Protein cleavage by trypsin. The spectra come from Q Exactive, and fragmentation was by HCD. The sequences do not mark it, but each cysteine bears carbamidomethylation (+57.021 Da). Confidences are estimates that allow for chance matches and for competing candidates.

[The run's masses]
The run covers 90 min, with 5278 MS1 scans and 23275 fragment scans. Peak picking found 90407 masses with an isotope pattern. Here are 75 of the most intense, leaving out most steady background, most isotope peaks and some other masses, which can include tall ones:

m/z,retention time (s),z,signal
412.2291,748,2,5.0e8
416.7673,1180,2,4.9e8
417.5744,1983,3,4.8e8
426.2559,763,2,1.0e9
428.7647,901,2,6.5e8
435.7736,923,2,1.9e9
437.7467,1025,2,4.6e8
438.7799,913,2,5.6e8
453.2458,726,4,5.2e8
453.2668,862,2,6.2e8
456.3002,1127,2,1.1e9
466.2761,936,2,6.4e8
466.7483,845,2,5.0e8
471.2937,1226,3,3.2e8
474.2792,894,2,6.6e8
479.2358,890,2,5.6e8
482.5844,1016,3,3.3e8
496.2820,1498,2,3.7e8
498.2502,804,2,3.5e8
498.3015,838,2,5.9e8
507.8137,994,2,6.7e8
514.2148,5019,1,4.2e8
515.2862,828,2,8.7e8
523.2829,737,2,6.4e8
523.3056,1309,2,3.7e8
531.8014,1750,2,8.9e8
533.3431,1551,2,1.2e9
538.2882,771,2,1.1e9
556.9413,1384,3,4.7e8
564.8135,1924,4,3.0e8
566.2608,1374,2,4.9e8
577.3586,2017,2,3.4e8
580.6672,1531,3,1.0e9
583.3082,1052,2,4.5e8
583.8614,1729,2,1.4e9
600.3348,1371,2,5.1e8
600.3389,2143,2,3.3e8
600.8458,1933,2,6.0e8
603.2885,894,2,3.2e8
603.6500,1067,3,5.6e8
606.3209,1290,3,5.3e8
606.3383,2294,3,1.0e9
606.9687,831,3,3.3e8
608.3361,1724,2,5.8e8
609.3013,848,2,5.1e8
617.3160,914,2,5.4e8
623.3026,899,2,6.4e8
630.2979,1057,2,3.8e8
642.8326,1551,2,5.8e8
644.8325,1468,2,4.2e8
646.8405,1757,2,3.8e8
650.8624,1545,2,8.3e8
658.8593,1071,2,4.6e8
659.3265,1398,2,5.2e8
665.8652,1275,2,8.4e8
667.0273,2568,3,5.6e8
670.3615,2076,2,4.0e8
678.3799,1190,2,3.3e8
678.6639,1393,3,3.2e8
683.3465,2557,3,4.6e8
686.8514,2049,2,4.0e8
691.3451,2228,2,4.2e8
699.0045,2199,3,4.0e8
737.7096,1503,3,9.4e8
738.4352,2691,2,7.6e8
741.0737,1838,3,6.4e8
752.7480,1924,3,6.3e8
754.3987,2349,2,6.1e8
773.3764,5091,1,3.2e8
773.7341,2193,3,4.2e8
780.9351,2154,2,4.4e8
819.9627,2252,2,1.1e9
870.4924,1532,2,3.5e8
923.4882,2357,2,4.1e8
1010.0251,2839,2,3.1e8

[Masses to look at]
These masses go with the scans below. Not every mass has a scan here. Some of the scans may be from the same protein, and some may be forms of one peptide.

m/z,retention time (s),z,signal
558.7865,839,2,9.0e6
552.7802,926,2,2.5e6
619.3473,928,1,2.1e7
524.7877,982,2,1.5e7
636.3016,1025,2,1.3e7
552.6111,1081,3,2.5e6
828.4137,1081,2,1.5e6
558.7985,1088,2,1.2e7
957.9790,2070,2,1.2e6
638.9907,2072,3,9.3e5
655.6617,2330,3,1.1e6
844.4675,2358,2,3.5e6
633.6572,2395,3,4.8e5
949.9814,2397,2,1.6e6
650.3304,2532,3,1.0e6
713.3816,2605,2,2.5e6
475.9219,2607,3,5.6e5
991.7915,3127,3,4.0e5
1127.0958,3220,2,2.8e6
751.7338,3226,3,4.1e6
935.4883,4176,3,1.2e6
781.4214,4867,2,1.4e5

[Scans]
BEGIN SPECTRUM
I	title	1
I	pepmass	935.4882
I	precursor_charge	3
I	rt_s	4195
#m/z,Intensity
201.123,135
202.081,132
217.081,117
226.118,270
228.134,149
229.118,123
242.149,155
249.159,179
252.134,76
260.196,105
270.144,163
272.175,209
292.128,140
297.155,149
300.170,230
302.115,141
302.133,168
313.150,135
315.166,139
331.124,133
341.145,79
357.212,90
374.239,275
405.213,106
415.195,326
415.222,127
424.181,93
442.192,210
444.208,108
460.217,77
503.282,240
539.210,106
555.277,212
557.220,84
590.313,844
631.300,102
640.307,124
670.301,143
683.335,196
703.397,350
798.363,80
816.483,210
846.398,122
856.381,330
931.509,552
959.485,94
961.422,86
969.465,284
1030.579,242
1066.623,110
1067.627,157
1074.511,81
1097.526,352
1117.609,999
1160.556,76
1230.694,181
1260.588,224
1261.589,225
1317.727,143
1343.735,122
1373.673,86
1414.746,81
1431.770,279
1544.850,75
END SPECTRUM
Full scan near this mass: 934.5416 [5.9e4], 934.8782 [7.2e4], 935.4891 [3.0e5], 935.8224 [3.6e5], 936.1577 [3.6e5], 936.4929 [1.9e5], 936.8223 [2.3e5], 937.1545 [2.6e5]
Proposed peptides: unknown

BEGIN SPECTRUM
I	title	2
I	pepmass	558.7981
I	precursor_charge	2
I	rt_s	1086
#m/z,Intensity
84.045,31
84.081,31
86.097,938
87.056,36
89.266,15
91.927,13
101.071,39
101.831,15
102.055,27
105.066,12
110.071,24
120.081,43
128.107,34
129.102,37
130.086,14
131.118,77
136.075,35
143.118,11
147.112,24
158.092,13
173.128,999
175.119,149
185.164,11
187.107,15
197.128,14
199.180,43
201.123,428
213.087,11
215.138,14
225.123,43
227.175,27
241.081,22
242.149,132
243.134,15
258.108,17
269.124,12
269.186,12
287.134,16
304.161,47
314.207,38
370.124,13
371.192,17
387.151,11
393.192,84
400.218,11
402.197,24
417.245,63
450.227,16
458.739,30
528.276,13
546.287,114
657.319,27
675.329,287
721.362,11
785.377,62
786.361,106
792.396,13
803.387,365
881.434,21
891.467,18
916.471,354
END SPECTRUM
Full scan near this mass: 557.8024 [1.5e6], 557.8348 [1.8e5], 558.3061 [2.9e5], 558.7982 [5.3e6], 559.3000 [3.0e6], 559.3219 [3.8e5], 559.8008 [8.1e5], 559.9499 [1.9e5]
Proposed peptides:
* SIIQEEIER (prob. 99%)
Source protein: Zinc protease, putative (COPRO5265_0537, B5Y7Z9, Coprothermobacter proteolyticus)
Identified fragments: 84.05 [imm. E-H2O]; 86.10 [imm. L/I]; 101.07 [imm. Q]; 102.06 [imm. E]; 158.09 [y1-NH3]; 173.13 [a2]; 175.12 [y1]; 199.18 [int(II-CO)]; 201.12 [b2]; 215.14 [int(EI-CO)]; 225.12 [int(EI-H2O)]; 227.18 [int(II)]; 242.15 [int(IQ)]; 243.13 [int(EI)]; 258.11 [int(QE)]; 287.13 [y2-NH3]; 304.16 [y2]; 314.21 [b3]; 371.19 [int(IQE)]; 387.15 [int(QEE)]; 393.19 [y6-H2O++]; 400.22 [y3-NH3]; 402.20 [y6++]; 417.25 [y3]; 450.23 [y7-NH3++]; 458.74 [y7++]; 528.28 [y4-H2O]; 546.29 [y4]; 657.32 [y5-H2O]; 675.33 [y5]; 785.38 [y6-H2O]; 786.36 [y6-NH3]; 803.39 [y6]; 916.47 [y7]

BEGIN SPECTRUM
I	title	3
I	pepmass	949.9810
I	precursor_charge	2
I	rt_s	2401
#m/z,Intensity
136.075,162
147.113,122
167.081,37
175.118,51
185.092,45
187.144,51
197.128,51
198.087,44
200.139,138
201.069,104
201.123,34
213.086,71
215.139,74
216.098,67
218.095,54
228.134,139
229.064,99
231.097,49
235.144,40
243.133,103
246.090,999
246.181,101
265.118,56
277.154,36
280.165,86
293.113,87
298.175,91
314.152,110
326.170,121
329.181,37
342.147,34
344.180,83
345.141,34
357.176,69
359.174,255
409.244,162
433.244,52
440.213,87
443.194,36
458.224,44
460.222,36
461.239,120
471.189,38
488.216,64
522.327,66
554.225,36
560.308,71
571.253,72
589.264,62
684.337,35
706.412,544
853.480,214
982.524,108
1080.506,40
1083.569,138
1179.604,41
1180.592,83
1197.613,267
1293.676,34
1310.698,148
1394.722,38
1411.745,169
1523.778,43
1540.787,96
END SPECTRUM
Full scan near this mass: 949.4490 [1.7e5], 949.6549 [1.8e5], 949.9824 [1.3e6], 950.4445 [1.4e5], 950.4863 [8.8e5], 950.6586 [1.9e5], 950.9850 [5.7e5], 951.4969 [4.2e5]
Proposed peptides:
* MNIETLNTEFPSLYVK (prob. 99%)
Source protein: Zinc protease, putative (COPRO5265_0537, B5Y7Z9, Coprothermobacter proteolyticus)
Identified fragments: 136.08 [imm. Y]; 147.11 [y1]; 167.08 [int(PS-H2O)]; 185.09 [int(PS)]; 187.14 [int(TL-CO)]; 197.13 [int(TL-H2O)]; 198.09 [int(NT-H2O)]; 200.14 [int(NI-CO)]; 201.12 [int(SL)]; 213.09 [int(ET-H2O)]; 215.14 [int(TL)]; 216.10 [int(NT)]; 218.10 [a2]; 228.13 [int(NI)]; 229.06 [b2-NH3]; 231.10 [int(ET)]; 243.13 [int(IE)]; 246.09 [b2]; 246.18 [y2]; 277.15 [int(LY)]; 280.17 [int(PSL-H2O)]; 298.18 [int(PSL)]; 326.17 [int(IET-H2O)]; 329.18 [int(TLN)]; 342.15 [b3-NH3]; 344.18 [int(IET)]; 345.14 [int(NTE)]; 357.18 [int(NIE)]; 359.17 [b3]; 409.24 [y3]; 458.22 [int(NIET)]; 460.22 [a4]; 461.24 [int(PSLY)]; 471.19 [b4-NH3]; 488.22 [b4]; 522.33 [y4]; 560.31 [int(PSLYV)]; 571.25 [b5-H2O]; 589.26 [b5]; 684.34 [b6-H2O]; 706.41 [y6]; 853.48 [y7]; 982.52 [y8]; 1083.57 [y9]; 1179.60 [y10-H2O]; 1180.59 [y10-NH3]; 1197.61 [y10]; 1293.68 [y11-NH3]; 1310.70 [y11]; 1394.72 [y12-NH3]; 1411.75 [y12]; 1540.79 [y13]

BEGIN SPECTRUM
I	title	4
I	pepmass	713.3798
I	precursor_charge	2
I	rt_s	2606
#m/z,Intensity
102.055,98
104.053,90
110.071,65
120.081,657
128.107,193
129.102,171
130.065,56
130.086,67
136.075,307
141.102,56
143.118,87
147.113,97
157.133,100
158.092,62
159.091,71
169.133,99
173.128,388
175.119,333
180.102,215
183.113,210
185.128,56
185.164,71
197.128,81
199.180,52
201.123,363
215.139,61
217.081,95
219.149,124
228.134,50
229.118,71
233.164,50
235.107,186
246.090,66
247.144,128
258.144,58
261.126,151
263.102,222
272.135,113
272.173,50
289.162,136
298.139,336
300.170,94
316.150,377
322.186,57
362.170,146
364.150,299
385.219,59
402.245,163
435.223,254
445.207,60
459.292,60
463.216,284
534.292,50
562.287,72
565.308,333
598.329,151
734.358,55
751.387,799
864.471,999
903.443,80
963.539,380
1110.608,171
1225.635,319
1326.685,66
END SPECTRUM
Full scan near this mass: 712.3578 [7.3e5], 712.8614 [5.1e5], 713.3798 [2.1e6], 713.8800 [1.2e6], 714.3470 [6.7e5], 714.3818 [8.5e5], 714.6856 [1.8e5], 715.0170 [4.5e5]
Proposed peptides:
* VTDFVIWYLNR (prob. 99%)
Source protein: 4-aminobutyrate aminotransferase (COPRO5265_1072, B5Y9D6, Coprothermobacter proteolyticus)
Identified fragments: 120.08 [imm. F]; 136.08 [imm. Y]; 158.09 [y1-NH3]; 159.09 [imm. W]; 173.13 [a2]; 175.12 [y1]; 183.11 [b2-H2O]; 201.12 [b2]; 217.08 [int(TD)]; 219.15 [int(FV-CO)]; 228.13 [int(LN)]; 235.11 [int(DF-CO)]; 247.14 [int(FV)]; 263.10 [int(DF)]; 272.14 [y2-NH3]; 272.17 [int(IW-CO)]; 289.16 [y2]; 298.14 [b3-H2O]; 300.17 [int(IW)]; 316.15 [b3]; 362.17 [int(DFV)]; 364.15 [int(TDF)]; 385.22 [y3-NH3]; 402.25 [y3]; 435.22 [a4]; 445.21 [b4-H2O]; 463.22 [b4]; 534.29 [a5]; 562.29 [b5]; 565.31 [y4]; 734.36 [y5-NH3]; 751.39 [y5]; 864.47 [y6]; 963.54 [y7]; 1110.61 [y8]; 1225.64 [y9]; 1326.69 [y10]

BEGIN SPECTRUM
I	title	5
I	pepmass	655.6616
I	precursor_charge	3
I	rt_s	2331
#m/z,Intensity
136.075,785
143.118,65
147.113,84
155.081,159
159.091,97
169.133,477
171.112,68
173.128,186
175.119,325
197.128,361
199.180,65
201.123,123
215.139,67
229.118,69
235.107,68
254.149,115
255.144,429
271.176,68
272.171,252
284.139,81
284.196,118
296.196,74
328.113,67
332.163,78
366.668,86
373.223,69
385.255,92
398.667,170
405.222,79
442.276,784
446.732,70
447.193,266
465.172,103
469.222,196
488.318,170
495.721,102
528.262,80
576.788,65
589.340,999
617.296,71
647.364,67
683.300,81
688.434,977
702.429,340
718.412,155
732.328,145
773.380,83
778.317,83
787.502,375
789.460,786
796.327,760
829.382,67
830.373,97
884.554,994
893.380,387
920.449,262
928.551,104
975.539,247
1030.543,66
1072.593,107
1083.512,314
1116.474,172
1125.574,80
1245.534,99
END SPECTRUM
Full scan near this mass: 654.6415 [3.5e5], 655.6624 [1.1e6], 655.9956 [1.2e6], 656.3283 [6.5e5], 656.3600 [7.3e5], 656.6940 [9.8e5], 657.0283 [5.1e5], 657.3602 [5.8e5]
Proposed peptides: unidentified

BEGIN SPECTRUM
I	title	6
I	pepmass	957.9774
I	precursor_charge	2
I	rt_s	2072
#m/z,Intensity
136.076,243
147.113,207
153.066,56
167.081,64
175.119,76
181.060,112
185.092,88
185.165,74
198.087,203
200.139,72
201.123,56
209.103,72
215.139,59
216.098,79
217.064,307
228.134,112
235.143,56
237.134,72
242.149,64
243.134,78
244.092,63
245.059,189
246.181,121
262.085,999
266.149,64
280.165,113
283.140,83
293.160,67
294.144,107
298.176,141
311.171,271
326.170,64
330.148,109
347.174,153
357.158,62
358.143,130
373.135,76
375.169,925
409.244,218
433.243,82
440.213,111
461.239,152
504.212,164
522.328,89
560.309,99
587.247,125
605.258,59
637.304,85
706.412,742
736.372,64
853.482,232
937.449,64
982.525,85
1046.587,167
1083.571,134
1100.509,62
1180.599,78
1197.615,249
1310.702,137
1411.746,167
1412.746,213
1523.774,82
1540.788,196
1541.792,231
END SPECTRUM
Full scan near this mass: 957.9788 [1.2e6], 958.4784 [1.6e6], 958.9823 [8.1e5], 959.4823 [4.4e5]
Compared with scan 3, this peptide measures about 15.99 Da heavier. The peaks in common include that scan's y6, y7, y8, y9, y10, y11, y12 and y13. Shifted by that mass: scan 3's b2 to 262.09, b3 to 375.17, b4 to 504.21, b5 to 605.26.
Proposed peptides:
* M[+15.9949]NIETLNTEFPSLYVK (prob. 99%)
Source protein: Zinc protease, putative (COPRO5265_0537, B5Y7Z9, Coprothermobacter proteolyticus)
Identified fragments: 136.08 [imm. Y]; 147.11 [y1]; 167.08 [int(PS-H2O)]; 185.09 [int(PS)]; 198.09 [b2-CH4SO]; 200.14 [int(NI-CO)]; 201.12 [int(SL)]; 215.14 [int(TL)]; 216.10 [int(NT)]; 228.13 [int(NI)]; 243.13 [int(IE)]; 245.06 [b2-NH3]; 246.18 [y2]; 262.09 [b2]; 280.17 [int(PSL-H2O)]; 298.18 [int(PSL)]; 311.17 [b3-CH4SO]; 347.17 [a3]; 357.16 [b3-H2O]; 358.14 [b3-NH3]; 375.17 [b3]; 409.24 [y3]; 440.21 [b4-CH4SO]; 461.24 [int(PSLY)]; 504.21 [b4]; 522.33 [y4]; 560.31 [int(PSLYV)]; 587.25 [b5-H2O]; 605.26 [b5]; 706.41 [y6]; 853.48 [y7]; 982.53 [y8]; 1083.57 [y9]; 1197.62 [y10]; 1310.70 [y11]; 1411.75 [y12]; 1412.75 [y12 13C]; 1523.77 [y13-NH3]; 1540.79 [y13]; 1541.79 [y13 13C]

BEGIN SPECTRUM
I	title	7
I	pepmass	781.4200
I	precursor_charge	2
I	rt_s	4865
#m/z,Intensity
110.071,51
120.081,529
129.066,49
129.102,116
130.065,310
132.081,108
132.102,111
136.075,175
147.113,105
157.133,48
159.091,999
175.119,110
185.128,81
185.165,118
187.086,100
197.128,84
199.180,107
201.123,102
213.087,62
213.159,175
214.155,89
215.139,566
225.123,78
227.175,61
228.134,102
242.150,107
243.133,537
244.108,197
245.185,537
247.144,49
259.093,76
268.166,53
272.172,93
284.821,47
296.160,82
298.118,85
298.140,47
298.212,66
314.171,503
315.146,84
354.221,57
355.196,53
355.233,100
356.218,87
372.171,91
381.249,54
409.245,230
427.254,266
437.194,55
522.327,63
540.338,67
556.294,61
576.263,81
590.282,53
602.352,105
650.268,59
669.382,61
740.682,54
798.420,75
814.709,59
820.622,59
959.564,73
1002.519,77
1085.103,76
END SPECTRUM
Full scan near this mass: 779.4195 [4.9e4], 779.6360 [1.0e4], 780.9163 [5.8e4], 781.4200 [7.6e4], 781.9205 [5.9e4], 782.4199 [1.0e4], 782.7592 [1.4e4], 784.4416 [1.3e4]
Proposed peptides:
* ELALLEEFGWQLI as its M+1 isotope (prob. 99%)
Source protein: L-fucose isomerase (COPRO5265_0283, B5Y7A3, Coprothermobacter proteolyticus)
Identified fragments: 120.08 [imm. F]; 132.10 [y1]; 157.13 [int(LA-CO)]; 159.09 [imm. W]; 185.13 [int(LA)]; 214.16 [int(QL-CO)]; 215.14 [a2]; 225.12 [b2-H2O]; 227.18 [y2-H2O]; 242.15 [int(QL)]; 243.13 [b2]; 244.11 [int(GW)]; 245.19 [y2]; 259.09 [int(EE)]; 296.16 [b3-H2O]; 298.21 [int(LAL)]; 314.17 [b3]; 315.15 [int(WQ)]; 355.23 [y3-H2O]; 356.22 [y3-NH3]; 409.25 [b4-H2O]; 427.25 [b4]; 522.33 [b5-H2O]; 540.34 [b5]; 669.38 [b6]; 798.42 [b7]; 1002.52 [b9]

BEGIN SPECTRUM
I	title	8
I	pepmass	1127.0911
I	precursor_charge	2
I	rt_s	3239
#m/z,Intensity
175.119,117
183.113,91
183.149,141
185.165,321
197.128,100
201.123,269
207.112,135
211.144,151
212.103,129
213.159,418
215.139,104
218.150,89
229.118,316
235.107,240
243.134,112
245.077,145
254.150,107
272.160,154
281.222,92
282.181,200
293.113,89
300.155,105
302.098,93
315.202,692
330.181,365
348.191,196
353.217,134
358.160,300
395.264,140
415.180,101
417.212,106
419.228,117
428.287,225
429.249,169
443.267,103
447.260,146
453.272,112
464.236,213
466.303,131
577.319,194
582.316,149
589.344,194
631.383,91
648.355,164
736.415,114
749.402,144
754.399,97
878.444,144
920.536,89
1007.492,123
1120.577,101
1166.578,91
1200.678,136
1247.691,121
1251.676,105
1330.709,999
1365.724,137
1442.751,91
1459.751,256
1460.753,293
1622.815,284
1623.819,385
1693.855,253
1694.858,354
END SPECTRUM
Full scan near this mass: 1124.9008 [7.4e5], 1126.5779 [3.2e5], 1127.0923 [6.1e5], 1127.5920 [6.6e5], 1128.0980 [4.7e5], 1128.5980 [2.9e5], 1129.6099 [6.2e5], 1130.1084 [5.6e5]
Proposed peptides:
* VLFSLAYEPLLEETALSTEK (prob. 90%)
Source protein: Zinc protease, putative (COPRO5265_0537, B5Y7Z9, Coprothermobacter proteolyticus)
Identified fragments: 185.17 [a2]; 213.16 [b2]; 254.15 [int(SLA-H2O)]; 272.16 [int(SLA)]; 330.18 [int(LFS-H2O)]; 348.19 [int(LFS)]; 419.23 [int(FSLA)]; 429.25 [b4-H2O]; 447.26 [b4]; 453.27 [int(EPLL)]; 464.24 [y4]; 577.32 [y5]; 582.32 [int(PLLEE)]; 631.38 [b6]; 648.36 [y6]; 749.40 [y7]; 878.44 [y8]; 1007.49 [y9]; 1120.58 [y10]; 1330.71 [y12]; 1459.75 [y13]; 1460.75 [y13 13C]; 1622.82 [y14]; 1623.82 [y14 13C]; 1693.86 [y15]; 1694.86 [y15 13C]

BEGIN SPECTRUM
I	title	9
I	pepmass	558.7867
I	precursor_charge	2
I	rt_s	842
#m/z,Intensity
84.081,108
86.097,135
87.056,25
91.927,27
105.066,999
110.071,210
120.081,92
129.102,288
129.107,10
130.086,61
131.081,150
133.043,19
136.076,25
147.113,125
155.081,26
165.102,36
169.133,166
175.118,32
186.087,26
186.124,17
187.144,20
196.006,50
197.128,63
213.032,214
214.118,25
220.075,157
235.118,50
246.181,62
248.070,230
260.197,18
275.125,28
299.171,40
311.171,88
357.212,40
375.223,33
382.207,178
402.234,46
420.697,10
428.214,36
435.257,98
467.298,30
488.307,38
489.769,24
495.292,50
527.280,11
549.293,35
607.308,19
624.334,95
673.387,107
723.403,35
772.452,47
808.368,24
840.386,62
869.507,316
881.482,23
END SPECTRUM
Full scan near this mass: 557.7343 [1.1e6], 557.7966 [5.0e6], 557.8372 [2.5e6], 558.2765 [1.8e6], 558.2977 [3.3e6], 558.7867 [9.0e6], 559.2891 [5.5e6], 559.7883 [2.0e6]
Proposed peptides:
* SCPVNAIEVK (prob. 99%)
Source protein: a variant or close relative of 4Fe-4S binding protein (HA285_05495, A0A7J4MXD8, Methanothermobacter thermautotrophicus)
Identified fragments: 84.08 [imm. K-NH3]; 86.10 [imm. L/I]; 87.06 [imm. N]; 129.10 [y1-H2O]; 130.09 [y1-NH3]; 133.04 [imm. C(cam)]; 147.11 [y1]; 220.08 [a2]; 246.18 [y2]; 248.07 [b2]; 299.17 [int(NAI)]; 311.17 [int(PVN)]; 357.21 [y3-H2O]; 375.22 [y3]; 382.21 [int(PVNA)]; 428.21 [int(NAIE)]; 435.26 [y8++]; 488.31 [y4]; 495.29 [int(PVNAI)]; 624.33 [int(PVNAIE)]; 673.39 [y6]; 772.45 [y7]; 869.51 [y8]

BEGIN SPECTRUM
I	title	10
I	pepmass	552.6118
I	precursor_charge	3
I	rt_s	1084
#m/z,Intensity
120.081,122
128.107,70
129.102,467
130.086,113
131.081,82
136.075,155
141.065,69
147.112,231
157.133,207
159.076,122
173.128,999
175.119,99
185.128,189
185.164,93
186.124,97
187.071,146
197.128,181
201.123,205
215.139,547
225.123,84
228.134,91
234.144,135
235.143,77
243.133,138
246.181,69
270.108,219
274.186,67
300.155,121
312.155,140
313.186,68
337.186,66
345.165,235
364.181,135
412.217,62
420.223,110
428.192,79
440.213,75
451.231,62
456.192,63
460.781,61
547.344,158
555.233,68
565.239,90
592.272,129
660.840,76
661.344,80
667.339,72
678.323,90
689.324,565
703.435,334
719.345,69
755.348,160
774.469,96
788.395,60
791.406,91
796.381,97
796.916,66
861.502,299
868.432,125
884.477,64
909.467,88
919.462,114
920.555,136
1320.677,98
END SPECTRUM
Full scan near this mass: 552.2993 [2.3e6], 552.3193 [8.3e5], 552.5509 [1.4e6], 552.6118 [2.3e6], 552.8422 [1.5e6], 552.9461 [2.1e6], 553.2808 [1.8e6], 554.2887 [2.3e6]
Proposed peptides:
* SIGNHM[+15.9949]VLVPGDWSK (prob. 99%)
Source protein: L-fucose isomerase (COPRO5265_0283, B5Y7A3, Coprothermobacter proteolyticus)
Identified fragments: 129.10 [y1-H2O]; 130.09 [y1-NH3]; 147.11 [y1]; 173.13 [a2]; 201.12 [b2]; 234.14 [y2]; 270.11 [int(PGD)]; 345.17 [y6++]; 420.22 [y3]; 592.27 [y5]; 689.32 [y6]; 719.35 [y13-H2O++]; 755.35 [b7]; 788.40 [y7]; 868.43 [b8]
Likely co-fragmented peptide: TVGELLSGKPADKIEYTEVR [z=4] - 175.12 [y1]; 274.19 [y2]; 667.34 [y5]; 796.38 [y6]; 909.47 [y7]; 1320.68 [y11]

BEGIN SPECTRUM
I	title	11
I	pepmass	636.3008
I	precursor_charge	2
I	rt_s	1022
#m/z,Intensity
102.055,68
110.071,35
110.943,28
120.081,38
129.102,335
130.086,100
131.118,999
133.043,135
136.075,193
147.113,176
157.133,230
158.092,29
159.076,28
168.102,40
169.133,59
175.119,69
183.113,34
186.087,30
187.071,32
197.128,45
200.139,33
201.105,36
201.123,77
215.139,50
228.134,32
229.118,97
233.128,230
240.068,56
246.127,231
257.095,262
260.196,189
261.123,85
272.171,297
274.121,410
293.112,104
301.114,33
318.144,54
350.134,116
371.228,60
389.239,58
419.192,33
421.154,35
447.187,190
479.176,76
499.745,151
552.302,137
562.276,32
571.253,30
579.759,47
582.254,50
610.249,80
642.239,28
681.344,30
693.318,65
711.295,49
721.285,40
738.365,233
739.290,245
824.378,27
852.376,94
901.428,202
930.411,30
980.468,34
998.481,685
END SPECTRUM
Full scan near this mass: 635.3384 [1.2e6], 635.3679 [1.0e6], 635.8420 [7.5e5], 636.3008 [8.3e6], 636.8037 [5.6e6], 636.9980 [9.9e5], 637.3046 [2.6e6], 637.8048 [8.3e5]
Proposed peptides:
* ICPYGEYEIK (prob. 99%)
Source protein: 4Fe-4S binding protein (HA285_05495, A0A7J4MXD8, Methanothermobacter thermautotrophicus)
Identified fragments: 102.06 [imm. E]; 129.10 [y1-H2O]; 130.09 [y1-NH3]; 133.04 [imm. C(cam)]; 136.08 [imm. Y]; 147.11 [y1]; 246.13 [a2]; 260.20 [y2]; 274.12 [b2]; 318.14 [int(PYG)]; 350.13 [int(YGE)]; 371.23 [y3-H2O]; 389.24 [y3]; 421.15 [int(CPY)]; 447.19 [int(PYGE)]; 479.18 [int(GEYE)]; 499.75 [y8++]; 552.30 [y4]; 579.76 [y9++]; 610.25 [int(PYGEY)]; 681.34 [y5]; 738.37 [y6]; 739.29 [int(PYGEYE)]; 901.43 [y7]; 980.47 [y8-H2O]; 998.48 [y8]

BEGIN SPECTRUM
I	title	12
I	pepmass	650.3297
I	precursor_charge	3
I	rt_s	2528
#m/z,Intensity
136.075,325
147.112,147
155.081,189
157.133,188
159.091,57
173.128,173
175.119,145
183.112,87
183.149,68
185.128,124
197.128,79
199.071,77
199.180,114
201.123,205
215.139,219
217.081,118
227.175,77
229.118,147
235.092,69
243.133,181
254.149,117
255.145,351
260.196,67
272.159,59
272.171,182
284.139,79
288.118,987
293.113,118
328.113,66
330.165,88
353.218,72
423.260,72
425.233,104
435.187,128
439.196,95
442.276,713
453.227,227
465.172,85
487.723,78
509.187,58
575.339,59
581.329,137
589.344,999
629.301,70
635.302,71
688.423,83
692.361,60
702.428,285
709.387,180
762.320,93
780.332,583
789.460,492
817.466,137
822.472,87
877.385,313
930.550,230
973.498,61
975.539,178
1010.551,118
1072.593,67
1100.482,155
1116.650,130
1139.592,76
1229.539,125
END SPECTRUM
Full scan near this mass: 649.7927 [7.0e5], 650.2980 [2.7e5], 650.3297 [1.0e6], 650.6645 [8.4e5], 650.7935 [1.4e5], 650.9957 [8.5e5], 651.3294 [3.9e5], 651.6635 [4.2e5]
Proposed peptides: unknown

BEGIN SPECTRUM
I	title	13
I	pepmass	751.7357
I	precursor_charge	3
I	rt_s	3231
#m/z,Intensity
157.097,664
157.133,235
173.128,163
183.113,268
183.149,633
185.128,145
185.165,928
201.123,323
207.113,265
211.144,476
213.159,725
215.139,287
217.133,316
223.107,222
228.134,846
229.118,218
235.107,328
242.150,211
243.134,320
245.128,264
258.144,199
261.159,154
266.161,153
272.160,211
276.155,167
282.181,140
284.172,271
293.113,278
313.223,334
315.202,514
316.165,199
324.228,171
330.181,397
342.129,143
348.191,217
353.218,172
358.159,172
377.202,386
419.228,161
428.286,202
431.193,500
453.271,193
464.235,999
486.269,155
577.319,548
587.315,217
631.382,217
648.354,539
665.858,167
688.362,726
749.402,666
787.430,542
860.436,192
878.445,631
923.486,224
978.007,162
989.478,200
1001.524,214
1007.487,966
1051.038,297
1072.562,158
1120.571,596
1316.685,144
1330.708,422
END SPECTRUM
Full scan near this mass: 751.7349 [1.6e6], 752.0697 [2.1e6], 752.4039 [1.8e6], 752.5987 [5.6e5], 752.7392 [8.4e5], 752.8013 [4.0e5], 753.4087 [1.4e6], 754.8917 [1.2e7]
Same neutral mass as scan 8, in a different charge state and at about the same time. Recurring here: scan 8's y4, y5, y6, y7, y8, y9, y10 and y12.
Proposed peptides:
* VLFSLAYEPLLEETALSTEK (prob. 99%)
Source protein: Zinc protease, putative (COPRO5265_0537, B5Y7Z9, Coprothermobacter proteolyticus)
Identified fragments: 157.13 [int(LA-CO)]; 173.13 [int(SL-CO)]; 183.11 [int(SL-H2O)]; 183.15 [int(PL-CO)]; 185.13 [int(LA)]; 185.17 [a2]; 201.12 [int(SL)]; 207.11 [int(FS-CO)]; 211.14 [int(PL)]; 213.16 [b2]; 215.14 [int(LE-CO)]; 235.11 [int(FS)]; 243.13 [int(LE)]; 258.14 [y2-H2O]; 261.16 [int(LF)]; 272.16 [int(SLA)]; 276.16 [y2]; 293.11 [int(YE)]; 316.17 [y6-NH3++]; 324.23 [int(PLL)]; 330.18 [int(LFS-H2O)]; 348.19 [int(LFS)]; 377.20 [y3]; 419.23 [int(FSLA)]; 453.27 [int(EPLL)]; 464.24 [y4]; 577.32 [y5]; 631.38 [b6]; 648.35 [y6]; 665.86 [y12++]; 749.40 [y7]; 860.44 [y8-H2O]; 878.45 [y8]; 923.49 [b8]; 989.48 [y9-H2O]; 1007.49 [y9]; 1120.57 [y10]; 1330.71 [y12]
Likely co-fragmented peptide: VGAIFMVDMAHIAGLVAAGVHPSPVPFADVVTTTTHK [z=5] - 157.10 [b2]; 228.13 [b3]; 284.17 [y2]; 486.27 [y4]; 587.32 [y5]; 688.36 [y6]; 787.43 [y7]; 1001.52 [y9]; 1072.56 [y10]; 1316.69 [y12]

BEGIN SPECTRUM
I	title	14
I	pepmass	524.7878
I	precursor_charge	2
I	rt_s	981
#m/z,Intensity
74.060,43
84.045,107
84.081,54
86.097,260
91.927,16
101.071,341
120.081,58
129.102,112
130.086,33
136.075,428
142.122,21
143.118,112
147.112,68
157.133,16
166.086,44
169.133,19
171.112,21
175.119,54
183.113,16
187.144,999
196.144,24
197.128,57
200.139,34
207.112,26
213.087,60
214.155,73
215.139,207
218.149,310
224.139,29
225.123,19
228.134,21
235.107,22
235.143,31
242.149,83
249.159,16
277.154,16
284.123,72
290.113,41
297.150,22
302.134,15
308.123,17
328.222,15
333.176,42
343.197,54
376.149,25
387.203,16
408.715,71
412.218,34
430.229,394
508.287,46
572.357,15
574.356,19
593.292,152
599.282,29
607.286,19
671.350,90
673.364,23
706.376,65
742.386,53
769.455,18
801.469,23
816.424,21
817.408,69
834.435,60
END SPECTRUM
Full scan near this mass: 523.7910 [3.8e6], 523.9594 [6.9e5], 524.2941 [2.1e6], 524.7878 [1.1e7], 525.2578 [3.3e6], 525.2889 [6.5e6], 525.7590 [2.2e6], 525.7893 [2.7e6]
Proposed peptides:
* TIQYLPADK (prob. 85%)
* TIQLYPADK (prob. 10%)
* TIQYLPDAK (prob. 5%)
These differ by one swap of neighbours.
Source protein: GTP pyrophosphokinase (relA, B5Y8X9, Coprothermobacter proteolyticus)
Identified fragments, assuming the first: 74.06 [a1]; 84.05 [imm. Q-NH3]; 84.08 [imm. K-NH3]; 86.10 [imm. L/I]; 101.07 [imm. Q]; 129.10 [y1-H2O]; 130.09 [y1-NH3]; 136.08 [imm. Y]; 147.11 [y1]; 187.14 [a2]; 197.13 [b2-H2O]; 214.16 [int(IQ-CO)]; 215.14 [b2]; 242.15 [int(IQ)]; 249.16 [int(YL-CO)]; 277.15 [int(YL)]; 284.12 [int(PAD)]; 333.18 [y3]; 343.20 [b3]; 408.72 [y7-H2O++]; 412.22 [y4-H2O]; 430.23 [y4]; 706.38 [y6]; 816.42 [y7-H2O]; 817.41 [y7-NH3]; 834.44 [y7]

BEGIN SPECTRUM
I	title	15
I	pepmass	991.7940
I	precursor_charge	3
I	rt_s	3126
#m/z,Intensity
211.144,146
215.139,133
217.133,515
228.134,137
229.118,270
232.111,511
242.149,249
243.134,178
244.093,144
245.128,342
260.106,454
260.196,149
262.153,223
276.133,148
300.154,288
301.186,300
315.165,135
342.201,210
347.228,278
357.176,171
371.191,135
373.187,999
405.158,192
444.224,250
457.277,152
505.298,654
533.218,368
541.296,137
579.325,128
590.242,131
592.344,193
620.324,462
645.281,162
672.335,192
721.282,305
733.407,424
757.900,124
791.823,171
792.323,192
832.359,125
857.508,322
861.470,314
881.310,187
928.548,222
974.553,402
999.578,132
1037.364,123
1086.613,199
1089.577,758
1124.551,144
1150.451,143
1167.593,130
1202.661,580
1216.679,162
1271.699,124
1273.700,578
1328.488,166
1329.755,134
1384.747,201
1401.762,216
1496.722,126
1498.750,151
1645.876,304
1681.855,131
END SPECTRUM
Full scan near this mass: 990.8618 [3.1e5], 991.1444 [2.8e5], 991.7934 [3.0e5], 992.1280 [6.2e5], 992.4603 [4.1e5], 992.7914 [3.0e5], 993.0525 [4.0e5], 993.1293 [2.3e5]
Proposed peptides:
* CVLCGMCSSICPFQALDLQIDGTSIK (prob. 99%)
Source protein: 4Fe-4S binding protein (HA285_05495, A0A7J4MXD8, Methanothermobacter thermautotrophicus)
Identified fragments: 217.13 [int(PF-CO)]; 229.12 [int(LD)]; 232.11 [a2]; 242.15 [int(LQ)]; 245.13 [int(PF)]; 260.11 [b2]; 260.20 [y2]; 276.13 [int(FQ)]; 300.15 [int(ALD)]; 342.20 [int(LDL)]; 347.23 [y3]; 357.18 [int(DLQ)]; 373.19 [b3]; 405.16 [int(CPF)]; 444.22 [int(PFQA)]; 505.30 [y5]; 533.22 [b4]; 590.24 [b5]; 620.32 [y6]; 672.34 [int(PFQALD)]; 721.28 [b6]; 733.41 [y7]; 861.47 [y8]; 881.31 [b7]; 974.55 [y9]; 1037.36 [b9-H2O]; 1089.58 [y10]; 1150.45 [b10-H2O]; 1202.66 [y11]; 1273.70 [y12]; 1328.49 [b11]; 1401.76 [y13]; 1645.88 [y15]

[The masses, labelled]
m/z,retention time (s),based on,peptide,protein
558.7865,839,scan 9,SCPVNAIEVK,a variant or close relative of 4Fe-4S binding protein (A0A7J4MXD8)
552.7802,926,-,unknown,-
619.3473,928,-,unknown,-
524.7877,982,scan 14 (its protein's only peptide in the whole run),TIQYLPADK,relA (rests on one peptide)
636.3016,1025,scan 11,ICPYGEYEIK,4Fe-4S binding protein (A0A7J4MXD8)
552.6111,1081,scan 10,SIGNHM[+15.9949]VLVPGDWSK,L-fucose isomerase (B5Y7A3)
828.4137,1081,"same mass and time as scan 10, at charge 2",SIGNHM[+15.9949]VLVPGDWSK,L-fucose isomerase (B5Y7A3)
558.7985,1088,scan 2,SIIQEEIER,"Zinc protease, putative (B5Y7Z9)"
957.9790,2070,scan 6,M[+15.9949]NIETLNTEFPSLYVK,"Zinc protease, putative (B5Y7Z9)"
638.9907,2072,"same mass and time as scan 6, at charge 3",M[+15.9949]NIETLNTEFPSLYVK,"Zinc protease, putative (B5Y7Z9)"
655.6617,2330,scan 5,unknown,-
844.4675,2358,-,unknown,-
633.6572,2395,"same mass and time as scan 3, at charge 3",MNIETLNTEFPSLYVK,"Zinc protease, putative (B5Y7Z9)"
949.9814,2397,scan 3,MNIETLNTEFPSLYVK,"Zinc protease, putative (B5Y7Z9)"
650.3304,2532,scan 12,unknown,-
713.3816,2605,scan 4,VTDFVIWYLNR,4-aminobutyrate aminotransferase (B5Y9D6)
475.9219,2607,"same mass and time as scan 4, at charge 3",VTDFVIWYLNR,4-aminobutyrate aminotransferase (B5Y9D6)
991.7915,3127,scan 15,CVLCGMCSSICPFQALDLQIDGTSIK,4Fe-4S binding protein (A0A7J4MXD8)
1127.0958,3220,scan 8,VLFSLAYEPLLEETALSTEK,"Zinc protease, putative (B5Y7Z9)"
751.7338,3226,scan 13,VLFSLAYEPLLEETALSTEK,"Zinc protease, putative (B5Y7Z9)"
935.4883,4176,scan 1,unknown,-
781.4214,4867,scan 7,ELALLEEFGWQLI as its M+1 isotope,L-fucose isomerase (B5Y7A3)

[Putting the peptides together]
- Scans 2, 3, 6, 8 and 13: 3 peptides of Zinc protease, putative (COPRO5265_0537, B5Y7Z9, Coprothermobacter proteolyticus). These scans cover residues 1-16, 100-119 and 311-319 of its 402 residues.
- Scans 7 and 10: 2 peptides of L-fucose isomerase (COPRO5265_0283, B5Y7A3, Coprothermobacter proteolyticus). These scans cover residues 334-361 of its 361 residues.
- Scans 9, 11 and 15: 3 peptides of 4Fe-4S binding protein (HA285_05495, A0A7J4MXD8, Methanothermobacter thermautotrophicus) or of its close relatives.